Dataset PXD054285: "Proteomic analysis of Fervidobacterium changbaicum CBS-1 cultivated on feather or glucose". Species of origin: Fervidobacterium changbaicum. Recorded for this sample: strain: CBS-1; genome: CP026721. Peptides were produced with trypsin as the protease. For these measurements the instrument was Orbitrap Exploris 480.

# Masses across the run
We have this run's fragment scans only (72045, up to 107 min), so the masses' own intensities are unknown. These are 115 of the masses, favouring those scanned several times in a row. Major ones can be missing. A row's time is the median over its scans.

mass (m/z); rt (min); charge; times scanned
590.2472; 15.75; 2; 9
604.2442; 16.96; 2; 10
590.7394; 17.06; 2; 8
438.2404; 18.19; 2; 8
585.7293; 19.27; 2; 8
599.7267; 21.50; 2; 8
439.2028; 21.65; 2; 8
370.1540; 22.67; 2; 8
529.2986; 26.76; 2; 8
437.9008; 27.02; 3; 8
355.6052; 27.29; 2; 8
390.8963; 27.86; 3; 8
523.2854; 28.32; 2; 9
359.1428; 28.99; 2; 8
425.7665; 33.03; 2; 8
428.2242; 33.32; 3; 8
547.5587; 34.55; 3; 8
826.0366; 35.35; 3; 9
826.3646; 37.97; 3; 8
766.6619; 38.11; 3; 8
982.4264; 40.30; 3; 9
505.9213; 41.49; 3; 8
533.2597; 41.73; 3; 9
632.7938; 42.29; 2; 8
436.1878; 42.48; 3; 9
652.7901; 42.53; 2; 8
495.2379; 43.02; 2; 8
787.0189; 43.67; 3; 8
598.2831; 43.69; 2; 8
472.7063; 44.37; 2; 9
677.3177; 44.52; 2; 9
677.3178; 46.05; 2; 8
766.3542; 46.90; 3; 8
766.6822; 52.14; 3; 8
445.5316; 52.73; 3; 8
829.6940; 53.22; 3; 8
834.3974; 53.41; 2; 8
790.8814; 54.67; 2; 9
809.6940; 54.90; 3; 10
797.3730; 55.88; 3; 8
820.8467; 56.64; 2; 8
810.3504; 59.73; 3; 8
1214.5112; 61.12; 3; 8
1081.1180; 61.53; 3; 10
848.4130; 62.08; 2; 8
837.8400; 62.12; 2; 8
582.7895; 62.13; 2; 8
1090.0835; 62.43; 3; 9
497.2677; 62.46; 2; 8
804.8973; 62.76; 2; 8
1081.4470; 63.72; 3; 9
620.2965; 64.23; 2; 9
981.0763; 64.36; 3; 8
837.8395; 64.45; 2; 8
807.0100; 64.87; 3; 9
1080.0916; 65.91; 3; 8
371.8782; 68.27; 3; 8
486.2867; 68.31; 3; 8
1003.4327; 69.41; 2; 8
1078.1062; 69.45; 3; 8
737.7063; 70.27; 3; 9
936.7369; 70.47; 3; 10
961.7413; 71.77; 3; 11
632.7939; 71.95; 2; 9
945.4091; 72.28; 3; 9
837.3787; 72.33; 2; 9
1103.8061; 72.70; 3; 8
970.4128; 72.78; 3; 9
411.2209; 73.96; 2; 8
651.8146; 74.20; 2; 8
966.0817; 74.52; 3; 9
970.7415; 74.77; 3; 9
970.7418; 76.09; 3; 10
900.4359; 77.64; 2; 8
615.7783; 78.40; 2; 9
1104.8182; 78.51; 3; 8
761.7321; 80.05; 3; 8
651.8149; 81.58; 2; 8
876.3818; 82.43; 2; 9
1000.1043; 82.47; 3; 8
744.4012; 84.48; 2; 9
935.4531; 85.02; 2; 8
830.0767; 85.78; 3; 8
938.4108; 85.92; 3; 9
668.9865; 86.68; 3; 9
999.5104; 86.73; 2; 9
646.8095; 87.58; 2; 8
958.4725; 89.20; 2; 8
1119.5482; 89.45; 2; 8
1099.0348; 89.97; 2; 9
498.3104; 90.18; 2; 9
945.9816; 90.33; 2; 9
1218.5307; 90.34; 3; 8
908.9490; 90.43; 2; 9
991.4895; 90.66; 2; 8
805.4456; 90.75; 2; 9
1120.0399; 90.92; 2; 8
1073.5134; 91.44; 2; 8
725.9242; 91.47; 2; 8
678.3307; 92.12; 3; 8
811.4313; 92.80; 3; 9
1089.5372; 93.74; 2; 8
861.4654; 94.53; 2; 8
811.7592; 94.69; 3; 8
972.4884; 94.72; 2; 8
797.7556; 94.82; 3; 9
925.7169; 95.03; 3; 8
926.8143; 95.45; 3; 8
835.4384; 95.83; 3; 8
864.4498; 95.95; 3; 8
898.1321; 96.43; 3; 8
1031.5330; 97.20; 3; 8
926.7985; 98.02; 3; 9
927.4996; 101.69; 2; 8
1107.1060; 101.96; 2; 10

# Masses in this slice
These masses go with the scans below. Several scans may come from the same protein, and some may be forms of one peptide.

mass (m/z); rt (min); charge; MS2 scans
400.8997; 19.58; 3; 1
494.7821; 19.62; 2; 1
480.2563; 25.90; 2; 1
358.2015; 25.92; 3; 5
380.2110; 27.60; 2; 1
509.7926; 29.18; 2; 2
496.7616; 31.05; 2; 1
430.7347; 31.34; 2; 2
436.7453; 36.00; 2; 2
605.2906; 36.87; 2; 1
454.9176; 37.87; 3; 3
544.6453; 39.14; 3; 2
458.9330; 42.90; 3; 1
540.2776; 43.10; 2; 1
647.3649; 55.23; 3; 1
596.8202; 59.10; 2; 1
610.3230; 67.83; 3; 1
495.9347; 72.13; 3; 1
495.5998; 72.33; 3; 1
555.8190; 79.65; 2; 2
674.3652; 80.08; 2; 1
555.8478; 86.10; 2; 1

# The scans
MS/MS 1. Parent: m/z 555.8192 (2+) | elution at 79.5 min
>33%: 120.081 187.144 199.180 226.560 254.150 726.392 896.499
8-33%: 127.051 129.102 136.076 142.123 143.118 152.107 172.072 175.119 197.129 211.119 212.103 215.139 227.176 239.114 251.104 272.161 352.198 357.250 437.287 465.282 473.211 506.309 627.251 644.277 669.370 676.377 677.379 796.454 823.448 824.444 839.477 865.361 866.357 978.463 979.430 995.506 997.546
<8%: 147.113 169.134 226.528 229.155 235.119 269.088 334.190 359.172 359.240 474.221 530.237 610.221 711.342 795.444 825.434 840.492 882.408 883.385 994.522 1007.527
Possible sequences:
- LTGIGYFALR: 99%
From: DUF2089 domain-containing protein (CBS1_00970, A0ABX5QQ17)
Peak identities: 175.119 (y1+), 359.240 (y3+), 506.309 (y4+), 669.370 (y5+), 726.392 (y6+), 839.477 (y7+), 896.499 (y8+), 997.546 (y9+), 215.139 (b2+), 272.161 (b3+), 197.129 (b2-H2O+), 254.150 (b3-H2O+), 187.144 (a2+), 120.081 (imm F), 136.076 (imm Y)

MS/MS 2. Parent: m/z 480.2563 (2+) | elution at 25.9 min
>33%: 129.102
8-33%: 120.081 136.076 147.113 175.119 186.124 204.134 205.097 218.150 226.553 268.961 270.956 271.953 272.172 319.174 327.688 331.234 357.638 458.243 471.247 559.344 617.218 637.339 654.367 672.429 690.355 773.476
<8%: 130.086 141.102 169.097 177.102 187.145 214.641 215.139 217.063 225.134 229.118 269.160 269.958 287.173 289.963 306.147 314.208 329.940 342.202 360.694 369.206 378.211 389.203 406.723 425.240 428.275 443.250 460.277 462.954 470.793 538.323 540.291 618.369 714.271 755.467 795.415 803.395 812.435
Possible sequences:
- FGTPERPR: 99%
From: Large ribosomal subunit protein uL18 (rplR, A0ABX5QRI0)
Peak identities: 175.119 (y1+), 272.172 (y2+), 428.275 (y3+), 654.367 (y5+), 327.688 (y5++), 378.211 (y6++), 812.435 (y7+), 406.723 (y7++), 205.097 (b2+), 306.147 (b3+), 540.291 (y4-NH3+), 637.339 (y5-NH3+), 319.174 (y5-NH3++), 369.206 (y6-H2O++), 795.415 (y7-NH3+), 177.102 (a2+), 471.247 (p-H2O++), 120.081 (imm F)

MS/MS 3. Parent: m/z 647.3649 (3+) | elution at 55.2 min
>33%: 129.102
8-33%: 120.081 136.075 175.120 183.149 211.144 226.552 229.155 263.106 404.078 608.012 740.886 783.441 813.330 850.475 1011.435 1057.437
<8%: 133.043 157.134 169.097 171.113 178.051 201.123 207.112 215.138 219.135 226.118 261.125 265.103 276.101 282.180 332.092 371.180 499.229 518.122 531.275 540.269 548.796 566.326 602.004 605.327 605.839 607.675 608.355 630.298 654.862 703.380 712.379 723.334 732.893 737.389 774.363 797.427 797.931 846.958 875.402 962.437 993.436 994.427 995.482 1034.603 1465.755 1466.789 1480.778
Possible sequences: no confident match

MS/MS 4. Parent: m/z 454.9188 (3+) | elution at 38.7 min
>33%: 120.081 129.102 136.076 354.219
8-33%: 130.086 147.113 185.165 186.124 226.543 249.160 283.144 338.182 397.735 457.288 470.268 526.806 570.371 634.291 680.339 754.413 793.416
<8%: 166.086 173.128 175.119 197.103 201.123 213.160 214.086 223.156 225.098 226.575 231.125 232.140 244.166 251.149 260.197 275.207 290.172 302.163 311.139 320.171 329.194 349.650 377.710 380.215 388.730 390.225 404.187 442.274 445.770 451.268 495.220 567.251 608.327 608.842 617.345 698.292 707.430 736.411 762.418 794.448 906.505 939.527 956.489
Possible sequences:
- FYIGKHEDIIK: 99%
From: Methyl-accepting transducer domain-containing protein (CBS1_04925, A0AAE5XBG8)
Peak identities: 147.113 (y1+), 260.197 (y2+), 617.345 (y5+), 754.413 (y6+), 377.710 (y6++), 939.527 (y8+), 470.268 (y8++), 526.806 (y9++), 311.139 (b2+), 129.102 (y1-H2O+), 130.086 (y1-NH3+), 736.411 (y6-H2O+), 283.144 (a2+), 495.220 (int(HEDI)), 120.081 (imm F), 136.076 (imm Y)

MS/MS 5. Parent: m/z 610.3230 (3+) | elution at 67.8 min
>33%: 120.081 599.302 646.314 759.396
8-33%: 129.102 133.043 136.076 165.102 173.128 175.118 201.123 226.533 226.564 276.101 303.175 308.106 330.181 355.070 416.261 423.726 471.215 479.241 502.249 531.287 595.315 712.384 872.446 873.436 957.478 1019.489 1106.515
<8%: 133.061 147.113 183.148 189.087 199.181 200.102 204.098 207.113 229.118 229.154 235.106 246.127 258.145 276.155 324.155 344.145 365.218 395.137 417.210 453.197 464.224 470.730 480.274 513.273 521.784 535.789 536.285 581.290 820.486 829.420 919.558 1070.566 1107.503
Possible sequences:
- SEKHIYAQIIDDIAGR: 99%
From: Large ribosomal subunit protein uL18 (rplR, A0ABX5QRI0)
Peak identities: 175.118 (y1+), 303.175 (y3+), 416.261 (y4+), 531.287 (y5+), 646.314 (y6+), 759.396 (y7+), 536.285 (y10++), 595.315 (b5+), 829.420 (b7+), 957.478 (b8+), 479.241 (b8++), 1070.566 (b9+), 535.789 (b9++), 513.273 (y5-H2O+), 464.224 (b4-H2O+), 470.730 (b8-NH3++), 189.087 (a2+), 344.145 (int(IDD)), 136.076 (imm Y)
Likely co-fragmented peptide: LSFC(+57.02)LPPEEK [z=2] - 147.113 (y1+), 201.123 (b2+), 276.155 (y2+), 502.249 (y4+), 599.302 (y5+), 712.384 (y6+), 1019.489 (y8+), 1106.515 (y9+)

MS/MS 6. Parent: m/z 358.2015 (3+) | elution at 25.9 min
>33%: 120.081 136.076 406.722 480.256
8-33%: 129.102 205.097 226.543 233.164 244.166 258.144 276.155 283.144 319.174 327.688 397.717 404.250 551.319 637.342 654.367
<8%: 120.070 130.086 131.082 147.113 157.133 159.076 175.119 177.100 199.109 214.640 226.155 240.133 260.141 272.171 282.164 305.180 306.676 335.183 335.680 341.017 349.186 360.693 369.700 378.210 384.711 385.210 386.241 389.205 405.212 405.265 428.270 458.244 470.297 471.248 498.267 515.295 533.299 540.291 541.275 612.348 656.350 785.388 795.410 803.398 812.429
Relative to scan 2, this peptide measures about 113.08 Da heavier. The peaks in common include scan 2's y1+, y2+, y3+, y5+, y5++, y6++, y7+ and y7++.
Possible sequences:
- IFGTPERPR: 99%
From: Large ribosomal subunit protein uL18 (rplR, A0ABX5QRI0)
Peak identities: 175.119 (y1+), 272.171 (y2+), 428.270 (y3+), 214.640 (y3++), 654.367 (y5+), 327.688 (y5++), 378.210 (y6++), 812.429 (y7+), 406.722 (y7++), 480.256 (y8++), 540.291 (y4-NH3+), 637.342 (y5-NH3+), 319.174 (y5-NH3++), 369.700 (y6-NH3++), 795.410 (y7-NH3+), 397.717 (y7-H2O++), 471.248 (y8-H2O++), 498.267 (b5-H2O+), 233.164 (a2+), 131.082 (int(GT-CO)), 159.076 (int(GT)), 177.100 (int(FG-CO)), 199.109 (int(TP)), 205.097 (int(FG)), 120.081 (imm F)

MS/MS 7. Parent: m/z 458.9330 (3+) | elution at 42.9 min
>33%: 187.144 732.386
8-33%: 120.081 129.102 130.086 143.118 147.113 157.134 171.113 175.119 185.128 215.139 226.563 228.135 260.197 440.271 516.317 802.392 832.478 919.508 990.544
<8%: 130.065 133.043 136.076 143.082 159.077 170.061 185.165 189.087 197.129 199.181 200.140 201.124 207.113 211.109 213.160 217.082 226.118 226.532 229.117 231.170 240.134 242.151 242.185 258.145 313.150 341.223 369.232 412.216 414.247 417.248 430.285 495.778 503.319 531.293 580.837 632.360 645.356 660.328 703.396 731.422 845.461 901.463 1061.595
Possible sequences:
- TLVAASTVEKDIK: 99%
From: Large ribosomal subunit protein uL18 (rplR, A0ABX5QRI0)
Peak identities: 147.113 (y1+), 260.197 (y2+), 503.319 (y4+), 632.360 (y5+), 731.422 (y6+), 832.478 (y7+), 919.508 (y8+), 990.544 (y9+), 495.778 (y9++), 1061.595 (y10+), 531.293 (y10++), 580.837 (y11++), 215.139 (b2+), 129.102 (y1-H2O+), 130.086 (y1-NH3+), 242.185 (y2-H2O+), 197.129 (b2-H2O+), 187.144 (a2+), 242.151 (int(VAA))

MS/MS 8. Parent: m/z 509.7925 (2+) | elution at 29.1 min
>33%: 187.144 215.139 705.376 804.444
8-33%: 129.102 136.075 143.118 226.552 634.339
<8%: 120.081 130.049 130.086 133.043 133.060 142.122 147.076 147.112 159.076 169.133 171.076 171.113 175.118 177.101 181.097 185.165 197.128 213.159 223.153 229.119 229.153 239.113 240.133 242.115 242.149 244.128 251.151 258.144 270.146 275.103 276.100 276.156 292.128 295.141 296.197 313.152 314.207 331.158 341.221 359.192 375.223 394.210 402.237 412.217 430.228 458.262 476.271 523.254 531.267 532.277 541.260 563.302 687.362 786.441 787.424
Relative to scan 7, this peptide measures about 356.21 Da lighter. Recurring here: that scan's b2+ and y1+. Moved by the same mass: scan 7's y5+ to 276.156 (y2+ here), y6+ to 375.223 (y3+ here), y7+ to 476.271 (y4+ here), y8+ to 563.302 (y5+ here), y9+ to 634.339 (y6+ here).
Possible sequences:
- TLVAASTVEK: 70%
- TIVAASTVEK: 25%
Leucine and isoleucine cannot be told apart here.
From: Large ribosomal subunit protein uL18 (rplR, A0ABX5QRI0)
Peak identities, assuming the first: 147.112 (y1+), 276.156 (y2+), 375.223 (y3+), 476.271 (y4+), 563.302 (y5+), 634.339 (y6+), 705.376 (y7+), 804.444 (y8+), 215.139 (b2+), 314.207 (b3+), 129.102 (y1-H2O+), 130.086 (y1-NH3+), 258.144 (y2-H2O+), 458.262 (y4-H2O+), 687.362 (y7-H2O+), 786.441 (y8-H2O+), 787.424 (y8-NH3+), 394.210 (y8-NH3++), 197.128 (b2-H2O+), 296.197 (b3-H2O+), 187.144 (a2+), 143.118 (int(VA-CO)), 159.076 (int(AS)), 171.113 (int(VA)), 185.165 (int(LV-CO)), 213.159 (int(LV)), 229.119 (int(VE)), 242.149 (int(VAA)), 331.158 (int(AAST)), 359.192 (int(ASTV))

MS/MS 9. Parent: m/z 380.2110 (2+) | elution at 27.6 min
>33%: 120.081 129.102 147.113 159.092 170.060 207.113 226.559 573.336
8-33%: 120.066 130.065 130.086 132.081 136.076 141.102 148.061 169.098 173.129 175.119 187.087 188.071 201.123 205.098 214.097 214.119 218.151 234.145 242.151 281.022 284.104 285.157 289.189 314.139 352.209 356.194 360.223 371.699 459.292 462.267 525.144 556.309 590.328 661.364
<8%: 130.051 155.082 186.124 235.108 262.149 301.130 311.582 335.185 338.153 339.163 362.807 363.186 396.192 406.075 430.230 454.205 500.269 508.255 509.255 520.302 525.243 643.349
Possible sequences:
- WNVAAAK: 99%
From: Large ribosomal subunit protein uL18 (rplR, A0ABX5QRI0)
Peak identities: 147.113 (y1+), 218.151 (y2+), 289.189 (y3+), 360.223 (y4+), 459.292 (y5+), 573.336 (y6+), 301.130 (b2+), 129.102 (y1-H2O+), 130.086 (y1-NH3+), 201.123 (y2-NH3+), 556.309 (y6-NH3+), 284.104 (b2-NH3+), 454.205 (b4-NH3+), 525.243 (b5-NH3+), 371.699 (p-NH3++), 214.119 (int(AAA)), 242.151 (int(VAA)), 285.157 (int(NVA)), 356.194 (int(NVAA)), 159.092 (imm W)

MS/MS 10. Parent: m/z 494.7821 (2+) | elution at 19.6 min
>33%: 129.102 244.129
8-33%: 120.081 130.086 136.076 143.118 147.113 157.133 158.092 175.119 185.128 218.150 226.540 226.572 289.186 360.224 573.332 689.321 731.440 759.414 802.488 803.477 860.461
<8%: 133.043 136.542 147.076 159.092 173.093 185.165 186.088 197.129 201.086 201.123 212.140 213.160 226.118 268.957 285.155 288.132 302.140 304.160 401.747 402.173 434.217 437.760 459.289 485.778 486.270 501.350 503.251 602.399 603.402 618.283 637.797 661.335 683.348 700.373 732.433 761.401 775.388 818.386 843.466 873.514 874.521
Relative to scan 9, this peptide measures about 229.14 Da heavier. Recurring here: scan 9's y1+, y2+, y3+, y4+, y5+ and y6+.
Possible sequences:
- KTWNVAAAK: 99%
From: Large ribosomal subunit protein uL18 (rplR, A0ABX5QRI0)
Peak identities: 147.113 (y1+), 218.150 (y2+), 289.186 (y3+), 360.224 (y4+), 459.289 (y5+), 573.332 (y6+), 759.414 (y7+), 860.461 (y8+), 700.373 (b6+), 129.102 (y1-H2O+), 130.086 (y1-NH3+), 201.123 (y2-NH3+), 212.140 (b2-H2O+), 683.348 (b6-NH3+), 485.778 (p-H2O++), 486.270 (p-NH3++), 285.155 (int(NVA)), 159.092 (imm W)

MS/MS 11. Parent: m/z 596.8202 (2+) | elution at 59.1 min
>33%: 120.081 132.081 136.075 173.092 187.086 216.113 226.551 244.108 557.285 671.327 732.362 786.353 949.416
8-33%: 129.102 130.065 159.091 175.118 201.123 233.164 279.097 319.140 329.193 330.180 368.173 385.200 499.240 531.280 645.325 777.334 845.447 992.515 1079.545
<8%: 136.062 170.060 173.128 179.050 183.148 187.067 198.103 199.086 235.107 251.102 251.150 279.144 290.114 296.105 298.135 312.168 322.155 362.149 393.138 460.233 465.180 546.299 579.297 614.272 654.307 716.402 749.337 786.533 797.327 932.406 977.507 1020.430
Possible sequences:
- LSFISNGGIER: 98%
From: Methyl-accepting transducer domain-containing protein (CBS1_04925, A0AAE5XBG8)
Peak identities: 175.118 (y1+), 645.325 (y6+), 732.362 (y7+), 845.447 (y8+), 992.515 (y9+), 1079.545 (y10+), 201.123 (b2+), 330.180 (b3-H2O+), 173.128 (a2+), 120.081 (imm F)

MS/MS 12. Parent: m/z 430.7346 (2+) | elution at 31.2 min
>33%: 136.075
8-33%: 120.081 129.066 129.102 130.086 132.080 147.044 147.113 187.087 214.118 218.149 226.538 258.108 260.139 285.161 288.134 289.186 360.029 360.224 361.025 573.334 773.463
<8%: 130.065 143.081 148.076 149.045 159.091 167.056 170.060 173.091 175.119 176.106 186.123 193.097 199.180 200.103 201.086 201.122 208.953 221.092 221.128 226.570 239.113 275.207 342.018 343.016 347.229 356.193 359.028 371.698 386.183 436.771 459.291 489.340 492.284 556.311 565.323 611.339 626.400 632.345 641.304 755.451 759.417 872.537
Compared with scan 9, the neutral mass is about 101.05 Da heavier. Recurring here: scan 9's y1+, y2+, y3+, y4+, y5+ and y6+.
Possible sequences:
- TWNVAAAK: 99%
From: Large ribosomal subunit protein uL18 (rplR, A0ABX5QRI0)
Peak identities: 147.113 (y1+), 218.149 (y2+), 289.186 (y3+), 360.224 (y4+), 459.291 (y5+), 573.334 (y6+), 759.417 (y7+), 288.134 (b2+), 129.102 (y1-H2O+), 130.086 (y1-NH3+), 201.122 (y2-NH3+), 556.311 (y6-NH3+), 371.698 (y7-NH3++), 260.139 (a2+), 214.118 (int(AAA)), 356.193 (int(NVAA)), 159.091 (imm W)
Likely co-fragmented peptide: YGAEVFHTLKK [z=3] - 221.092 (b2+), 275.207 (y2+), 489.340 (y4+), 626.400 (y5+), 773.463 (y6+), 872.537 (y7+)

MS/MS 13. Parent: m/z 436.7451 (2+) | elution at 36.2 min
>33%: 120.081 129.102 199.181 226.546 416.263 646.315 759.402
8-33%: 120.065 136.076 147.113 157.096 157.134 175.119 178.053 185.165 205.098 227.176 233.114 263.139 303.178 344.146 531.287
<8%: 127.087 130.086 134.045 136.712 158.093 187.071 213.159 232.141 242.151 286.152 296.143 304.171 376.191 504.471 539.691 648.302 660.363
Against scan 5, this peptide measures about 956.47 Da lighter. Recurring here: scan 5's y1+, y3+, y4+, y5+, y6+ and y7+.
Possible sequences:
- IIDDIAGR: 99%
From: Large ribosomal subunit protein uL18 (rplR, A0ABX5QRI0)
Peak identities: 175.119 (y1+), 232.141 (y2+), 303.178 (y3+), 416.263 (y4+), 531.287 (y5+), 646.315 (y6+), 759.402 (y7+), 227.176 (b2+), 158.093 (y1-NH3+), 286.152 (y3-NH3+), 199.181 (a2+), 242.151 (int(IAG)), 344.146 (int(IDD))

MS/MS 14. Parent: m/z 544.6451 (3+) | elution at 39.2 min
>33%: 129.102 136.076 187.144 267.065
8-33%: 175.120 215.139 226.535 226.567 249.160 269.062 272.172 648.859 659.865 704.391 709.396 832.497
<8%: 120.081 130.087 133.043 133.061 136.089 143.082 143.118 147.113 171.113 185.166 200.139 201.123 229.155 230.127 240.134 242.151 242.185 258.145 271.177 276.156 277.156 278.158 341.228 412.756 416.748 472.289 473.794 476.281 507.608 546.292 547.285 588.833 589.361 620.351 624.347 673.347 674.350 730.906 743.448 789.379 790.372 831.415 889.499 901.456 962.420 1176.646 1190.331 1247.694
Compared with scan 7, this peptide measures about 257.14 Da heavier. Recurring here: scan 7's b2+ and y1+. Shifted by that mass, divided by the ion's charge: that scan's y5+ to 889.499 (y7+ here), y8+ to 1176.646 (y10+ here), y9+ to 1247.694 (y11+ here), y9++ to 624.347 (y11++ here), y10++ to 659.865 (y12++ here).
Possible sequences:
- TLVAASTVEKDIKEK: 99%
From: Large ribosomal subunit protein uL18 (rplR, A0ABX5QRI0)
Peak identities: 147.113 (y1+), 276.156 (y2+), 889.499 (y7+), 1176.646 (y10+), 588.833 (y10++), 1247.694 (y11+), 624.347 (y11++), 659.865 (y12++), 709.396 (y13++), 215.139 (b2+), 129.102 (y1-H2O+), 130.087 (y1-NH3+), 258.145 (y2-H2O+), 187.144 (a2+), 242.151 (int(VAA))

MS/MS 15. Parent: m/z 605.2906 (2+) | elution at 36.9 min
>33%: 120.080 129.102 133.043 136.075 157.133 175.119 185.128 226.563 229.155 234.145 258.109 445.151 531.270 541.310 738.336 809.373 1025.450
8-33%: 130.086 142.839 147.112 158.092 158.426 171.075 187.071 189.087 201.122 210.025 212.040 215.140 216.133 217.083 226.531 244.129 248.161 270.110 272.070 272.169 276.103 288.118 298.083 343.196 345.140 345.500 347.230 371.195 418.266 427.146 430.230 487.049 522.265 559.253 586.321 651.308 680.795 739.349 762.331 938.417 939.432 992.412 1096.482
Possible sequences:
- LASEASEFAER: 99%
From: Methyl-accepting transducer domain-containing protein (CBS1_04925, A0AAE5XBG8)
Peak identities: 175.119 (y1+), 522.265 (y4+), 651.308 (y5+), 738.336 (y6+), 809.373 (y7+), 938.417 (y8+), 1025.450 (y9+), 1096.482 (y10+), 185.128 (b2+), 158.092 (y1-NH3+), 157.133 (a2+), 270.110 (int(ASE-H2O)), 288.118 (int(ASE)), 120.080 (imm F)

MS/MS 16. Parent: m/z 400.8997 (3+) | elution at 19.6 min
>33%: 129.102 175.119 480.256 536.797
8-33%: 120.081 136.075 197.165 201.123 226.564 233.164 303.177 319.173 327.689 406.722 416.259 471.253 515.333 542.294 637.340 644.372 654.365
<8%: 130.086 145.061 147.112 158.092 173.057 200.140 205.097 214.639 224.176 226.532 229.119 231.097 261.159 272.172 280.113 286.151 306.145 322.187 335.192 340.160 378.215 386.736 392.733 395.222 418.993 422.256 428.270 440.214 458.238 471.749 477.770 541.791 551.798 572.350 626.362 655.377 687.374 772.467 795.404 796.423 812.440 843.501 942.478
Against scan 6, this peptide measures about 128.09 Da heavier. Recurring here: that scan's y3+, y3++, y5+, y5++, y6++, y7+, y7++ and y8++.
Possible sequences:
- KIFGTPERPR: 99%
From: Large ribosomal subunit protein uL18 (rplR, A0ABX5QRI0)
Peak identities: 175.119 (y1+), 272.172 (y2+), 428.270 (y3+), 214.639 (y3++), 654.365 (y5+), 327.689 (y5++), 378.215 (y6++), 812.440 (y7+), 406.722 (y7++), 480.256 (y8++), 536.797 (y9++), 644.372 (b6+), 158.092 (y1-NH3+), 637.340 (y5-NH3+), 319.173 (y5-NH3++), 795.404 (y7-NH3+), 942.478 (y8-NH3+), 471.253 (y8-H2O++), 471.749 (y8-NH3++), 224.176 (b2-H2O+), 626.362 (b6-H2O+), 395.222 (p-NH3+++), 205.097 (int(FG)), 233.164 (int(IF-CO)), 261.159 (int(IF)), 286.151 (int(ER)), 306.145 (int(FGT)), 120.081 (imm F)

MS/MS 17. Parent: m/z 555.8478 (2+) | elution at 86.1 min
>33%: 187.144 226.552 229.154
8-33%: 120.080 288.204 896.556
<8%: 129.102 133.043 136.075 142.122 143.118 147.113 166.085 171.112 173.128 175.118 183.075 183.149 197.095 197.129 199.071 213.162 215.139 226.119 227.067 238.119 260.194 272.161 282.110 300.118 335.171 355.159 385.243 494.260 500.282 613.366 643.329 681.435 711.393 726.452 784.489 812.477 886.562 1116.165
Possible sequences:
- TIGILIPDIR: 99%
From: LacI family transcriptional regulator (CBS1_00580, A0ABX5QPJ8)
Peak identities: 175.118 (y1+), 288.204 (y2+), 500.282 (y4+), 613.366 (y5+), 726.452 (y6+), 896.556 (y8+), 215.139 (b2+), 272.161 (b3+), 385.243 (b4+), 197.129 (b2-H2O+), 187.144 (a2+)

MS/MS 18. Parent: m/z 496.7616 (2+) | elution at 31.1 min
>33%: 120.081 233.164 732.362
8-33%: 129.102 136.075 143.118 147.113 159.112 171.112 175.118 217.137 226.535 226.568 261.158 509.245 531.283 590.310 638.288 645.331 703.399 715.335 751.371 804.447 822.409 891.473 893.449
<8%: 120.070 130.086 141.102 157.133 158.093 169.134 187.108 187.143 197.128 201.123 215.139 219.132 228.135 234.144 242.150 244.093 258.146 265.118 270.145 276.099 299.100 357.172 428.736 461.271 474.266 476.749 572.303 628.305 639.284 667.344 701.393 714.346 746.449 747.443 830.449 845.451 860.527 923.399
Against scan 11, this peptide measures about 200.12 Da lighter. Shared peaks include that scan's y1+, y6+, y7+ and y8+.
Possible sequences:
- FISNGGIER: 99%
From: Methyl-accepting transducer domain-containing protein (CBS1_04925, A0AAE5XBG8)
Peak identities: 175.118 (y1+), 474.266 (y4+), 531.283 (y5+), 645.331 (y6+), 732.362 (y7+), 845.451 (y8+), 261.158 (b2+), 158.093 (y1-NH3+), 628.305 (y6-NH3+), 714.346 (y7-H2O+), 715.335 (y7-NH3+), 233.164 (a2+), 143.118 (int(GI-CO)), 171.112 (int(GI)), 201.123 (int(IS)), 228.135 (int(GGI)), 120.081 (imm F)

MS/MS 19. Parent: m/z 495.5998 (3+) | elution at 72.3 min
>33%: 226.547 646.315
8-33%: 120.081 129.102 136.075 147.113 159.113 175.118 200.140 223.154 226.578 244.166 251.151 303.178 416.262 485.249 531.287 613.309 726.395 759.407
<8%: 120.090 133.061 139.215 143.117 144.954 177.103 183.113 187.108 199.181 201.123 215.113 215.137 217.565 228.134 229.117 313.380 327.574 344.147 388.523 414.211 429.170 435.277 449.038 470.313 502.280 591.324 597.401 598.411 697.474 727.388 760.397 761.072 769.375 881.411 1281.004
Relative to scan 5, this peptide measures about 344.17 Da lighter. The peaks in common include that scan's y1+, y3+, y4+, y5+, y6+ and y7+. Moved by the same mass: that scan's b5+ to 251.151 (b2+ here), b7+ to 485.249 (b4+ here), b8+ to 613.309 (b5+ here), b9+ to 726.395 (b6+ here).
Possible sequences:
- HIYAQIIDDIAGR: 99%
From: Large ribosomal subunit protein uL18 (rplR, A0ABX5QRI0)
Peak identities: 175.118 (y1+), 303.178 (y3+), 416.262 (y4+), 531.287 (y5+), 646.315 (y6+), 759.407 (y7+), 251.151 (b2+), 414.211 (b3+), 485.249 (b4+), 613.309 (b5+), 726.395 (b6+), 215.113 (y2-NH3+), 223.154 (a2+), 344.147 (int(IDD)), 136.075 (imm Y)

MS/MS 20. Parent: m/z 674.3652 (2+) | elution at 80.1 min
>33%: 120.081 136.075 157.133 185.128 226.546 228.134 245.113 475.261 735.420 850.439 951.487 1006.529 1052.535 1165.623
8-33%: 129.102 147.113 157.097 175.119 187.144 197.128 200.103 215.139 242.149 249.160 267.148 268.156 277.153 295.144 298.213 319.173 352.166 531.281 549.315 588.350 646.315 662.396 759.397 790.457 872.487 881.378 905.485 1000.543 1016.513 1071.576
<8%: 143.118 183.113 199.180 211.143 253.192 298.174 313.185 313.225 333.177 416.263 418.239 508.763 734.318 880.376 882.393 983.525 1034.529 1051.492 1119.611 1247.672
Against scan 19, the neutral mass is about 137.06 Da lighter. The peaks in common include that scan's y1+, y4+, y5+, y6+ and y7+. Moved by the same mass: that scan's b3+ to 277.153 (b2+ here).
Possible sequences:
- IYAQIIDDIAGR: 90%
From: Large ribosomal subunit protein uL18 (rplR, A0ABX5QRI0)
Peak identities: 175.119 (y1+), 416.263 (y4+), 531.281 (y5+), 646.315 (y6+), 759.397 (y7+), 872.487 (y8+), 1000.543 (y9+), 1071.576 (y10+), 277.153 (b2+), 983.525 (y9-NH3+), 249.160 (a2+), 136.075 (imm Y)

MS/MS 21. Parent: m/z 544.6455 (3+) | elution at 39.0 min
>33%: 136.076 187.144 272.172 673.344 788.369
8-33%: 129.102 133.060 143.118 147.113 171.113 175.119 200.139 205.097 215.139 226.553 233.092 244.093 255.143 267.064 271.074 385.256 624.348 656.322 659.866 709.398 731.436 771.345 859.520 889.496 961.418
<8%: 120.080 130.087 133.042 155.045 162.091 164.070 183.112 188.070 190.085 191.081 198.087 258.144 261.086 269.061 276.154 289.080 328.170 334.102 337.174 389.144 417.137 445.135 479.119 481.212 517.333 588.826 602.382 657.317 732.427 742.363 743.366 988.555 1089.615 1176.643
The same precursor as scan 14 and at about the same time. Shared peaks include scan 14's y1+, y2+, y7+, y10+, y10++, y11++, y12++ and y13++.
Possible sequences:
- TLVAASTVEKDIKEK: 99%
From: Large ribosomal subunit protein uL18 (rplR, A0ABX5QRI0)
Peak identities: 147.113 (y1+), 276.154 (y2+), 517.333 (y4+), 889.496 (y7+), 988.555 (y8+), 1089.615 (y9+), 1176.643 (y10+), 588.826 (y10++), 624.348 (y11++), 659.866 (y12++), 709.398 (y13++), 215.139 (b2+), 129.102 (y1-H2O+), 130.087 (y1-NH3+), 258.144 (y2-H2O+), 187.144 (a2+)

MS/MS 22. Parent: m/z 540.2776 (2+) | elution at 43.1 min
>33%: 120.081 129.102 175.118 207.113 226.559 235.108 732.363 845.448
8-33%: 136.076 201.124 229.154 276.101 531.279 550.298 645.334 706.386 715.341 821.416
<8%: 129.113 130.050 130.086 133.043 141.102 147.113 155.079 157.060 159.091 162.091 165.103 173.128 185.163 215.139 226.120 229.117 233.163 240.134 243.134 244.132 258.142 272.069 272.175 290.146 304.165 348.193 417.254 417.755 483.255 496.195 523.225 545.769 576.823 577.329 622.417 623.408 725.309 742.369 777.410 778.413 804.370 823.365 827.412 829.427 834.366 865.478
Against scan 18, the neutral mass is about 87.03 Da heavier. Shared peaks include scan 18's y1+, y5+, y6+, y7+ and y8+. Moved by the same mass: that scan's b2+ to 348.193 (b3+ here).
Possible sequences:
- SFISNGGIER: 99%
From: Methyl-accepting transducer domain-containing protein (CBS1_04925, A0AAE5XBG8)
Peak identities: 175.118 (y1+), 304.165 (y2+), 531.279 (y5+), 645.334 (y6+), 732.363 (y7+), 845.448 (y8+), 235.108 (b2+), 348.193 (b3+), 715.341 (y7-NH3+), 207.113 (a2+), 173.128 (int(IS-CO)), 201.124 (int(IS)), 215.139 (int(IE-CO)), 243.134 (int(IE)), 120.081 (imm F), 129.113 (imm R)

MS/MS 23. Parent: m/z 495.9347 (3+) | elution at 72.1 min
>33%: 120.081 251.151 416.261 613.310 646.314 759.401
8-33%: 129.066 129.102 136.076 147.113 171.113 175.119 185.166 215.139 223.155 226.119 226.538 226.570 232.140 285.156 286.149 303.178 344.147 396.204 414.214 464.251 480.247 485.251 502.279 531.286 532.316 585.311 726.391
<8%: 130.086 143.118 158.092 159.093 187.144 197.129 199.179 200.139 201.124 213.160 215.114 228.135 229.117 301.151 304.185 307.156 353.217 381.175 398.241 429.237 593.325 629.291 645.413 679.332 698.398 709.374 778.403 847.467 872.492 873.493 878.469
Possible sequences:
- HIYAQIIDDIAGR as its M+1 isotope: 99%
From: Large ribosomal subunit protein uL18 (rplR, A0ABX5QRI0)
Peak identities: 175.119 (y1+), 232.140 (y2+), 303.178 (y3+), 416.261 (y4+), 531.286 (y5+), 646.314 (y6+), 759.401 (y7+), 872.492 (y8+), 251.151 (b2+), 414.214 (b3+), 485.251 (b4+), 613.310 (b5+), 307.156 (b5++), 726.391 (b6+), 158.092 (y1-NH3+), 215.114 (y2-NH3+), 286.149 (y3-NH3+), 629.291 (y6-NH3+), 396.204 (b3-H2O+), 709.374 (b6-NH3+), 223.155 (a2+), 585.311 (a5+), 698.398 (a6+), 129.066 (int(AG)), 201.124 (int(ID-CO)), 229.117 (int(ID)), 344.147 (int(IDD)), 136.076 (imm Y), 873.493 (y8+ 13C)

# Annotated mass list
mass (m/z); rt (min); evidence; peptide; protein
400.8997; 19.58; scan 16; KIFGTPERPR; rplR
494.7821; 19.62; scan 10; KTWNVAAAK; rplR
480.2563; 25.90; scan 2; FGTPERPR; rplR
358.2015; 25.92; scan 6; IFGTPERPR; rplR
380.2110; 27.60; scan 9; WNVAAAK; rplR
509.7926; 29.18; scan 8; TLVAASTVEK (I or L uncertain); rplR
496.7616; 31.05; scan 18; FISNGGIER; Methyl-accepting transducer domain-containing protein (A0AAE5XBG8)
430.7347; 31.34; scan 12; TWNVAAAK; rplR
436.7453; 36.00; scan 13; IIDDIAGR; rplR
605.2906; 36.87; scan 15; LASEASEFAER; Methyl-accepting transducer domain-containing protein (A0AAE5XBG8)
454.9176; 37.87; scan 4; FYIGKHEDIIK; Methyl-accepting transducer domain-containing protein (A0AAE5XBG8)
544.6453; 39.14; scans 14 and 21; TLVAASTVEKDIKEK; rplR
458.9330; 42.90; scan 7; TLVAASTVEKDIK; rplR
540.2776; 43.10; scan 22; SFISNGGIER; Methyl-accepting transducer domain-containing protein (A0AAE5XBG8)
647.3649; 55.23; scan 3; unassigned; -
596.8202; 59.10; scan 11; LSFISNGGIER; Methyl-accepting transducer domain-containing protein (A0AAE5XBG8)
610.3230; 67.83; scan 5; SEKHIYAQIIDDIAGR; rplR
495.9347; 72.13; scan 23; HIYAQIIDDIAGR as its M+1 isotope; rplR
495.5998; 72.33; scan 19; HIYAQIIDDIAGR; rplR
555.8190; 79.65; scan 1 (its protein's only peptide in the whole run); LTGIGYFALR; DUF2089 domain-containing protein (A0ABX5QQ17) (rests on one peptide)
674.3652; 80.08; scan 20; IYAQIIDDIAGR; rplR
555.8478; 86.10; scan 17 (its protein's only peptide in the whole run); TIGILIPDIR; LacI family transcriptional regulator (A0ABX5QPJ8) (rests on one peptide)

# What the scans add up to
- Scans 2, 5, 6, 7, 8, 9, 10, 12, 13, 14, 16, 19, 20, 21 and 23: 13 peptides of Large ribosomal subunit protein uL18 (rplR, A0ABX5QRI0). These scans cover residues 21-30, 36-66 and 69-77 of its 122 residues.
- Scans 4, 11, 15, 18 and 22: 5 peptides of Methyl-accepting transducer domain-containing protein (CBS1_04925, A0AAE5XBG8). These scans cover residues 127-137, 139-149 and 544-554 of its 674 residues.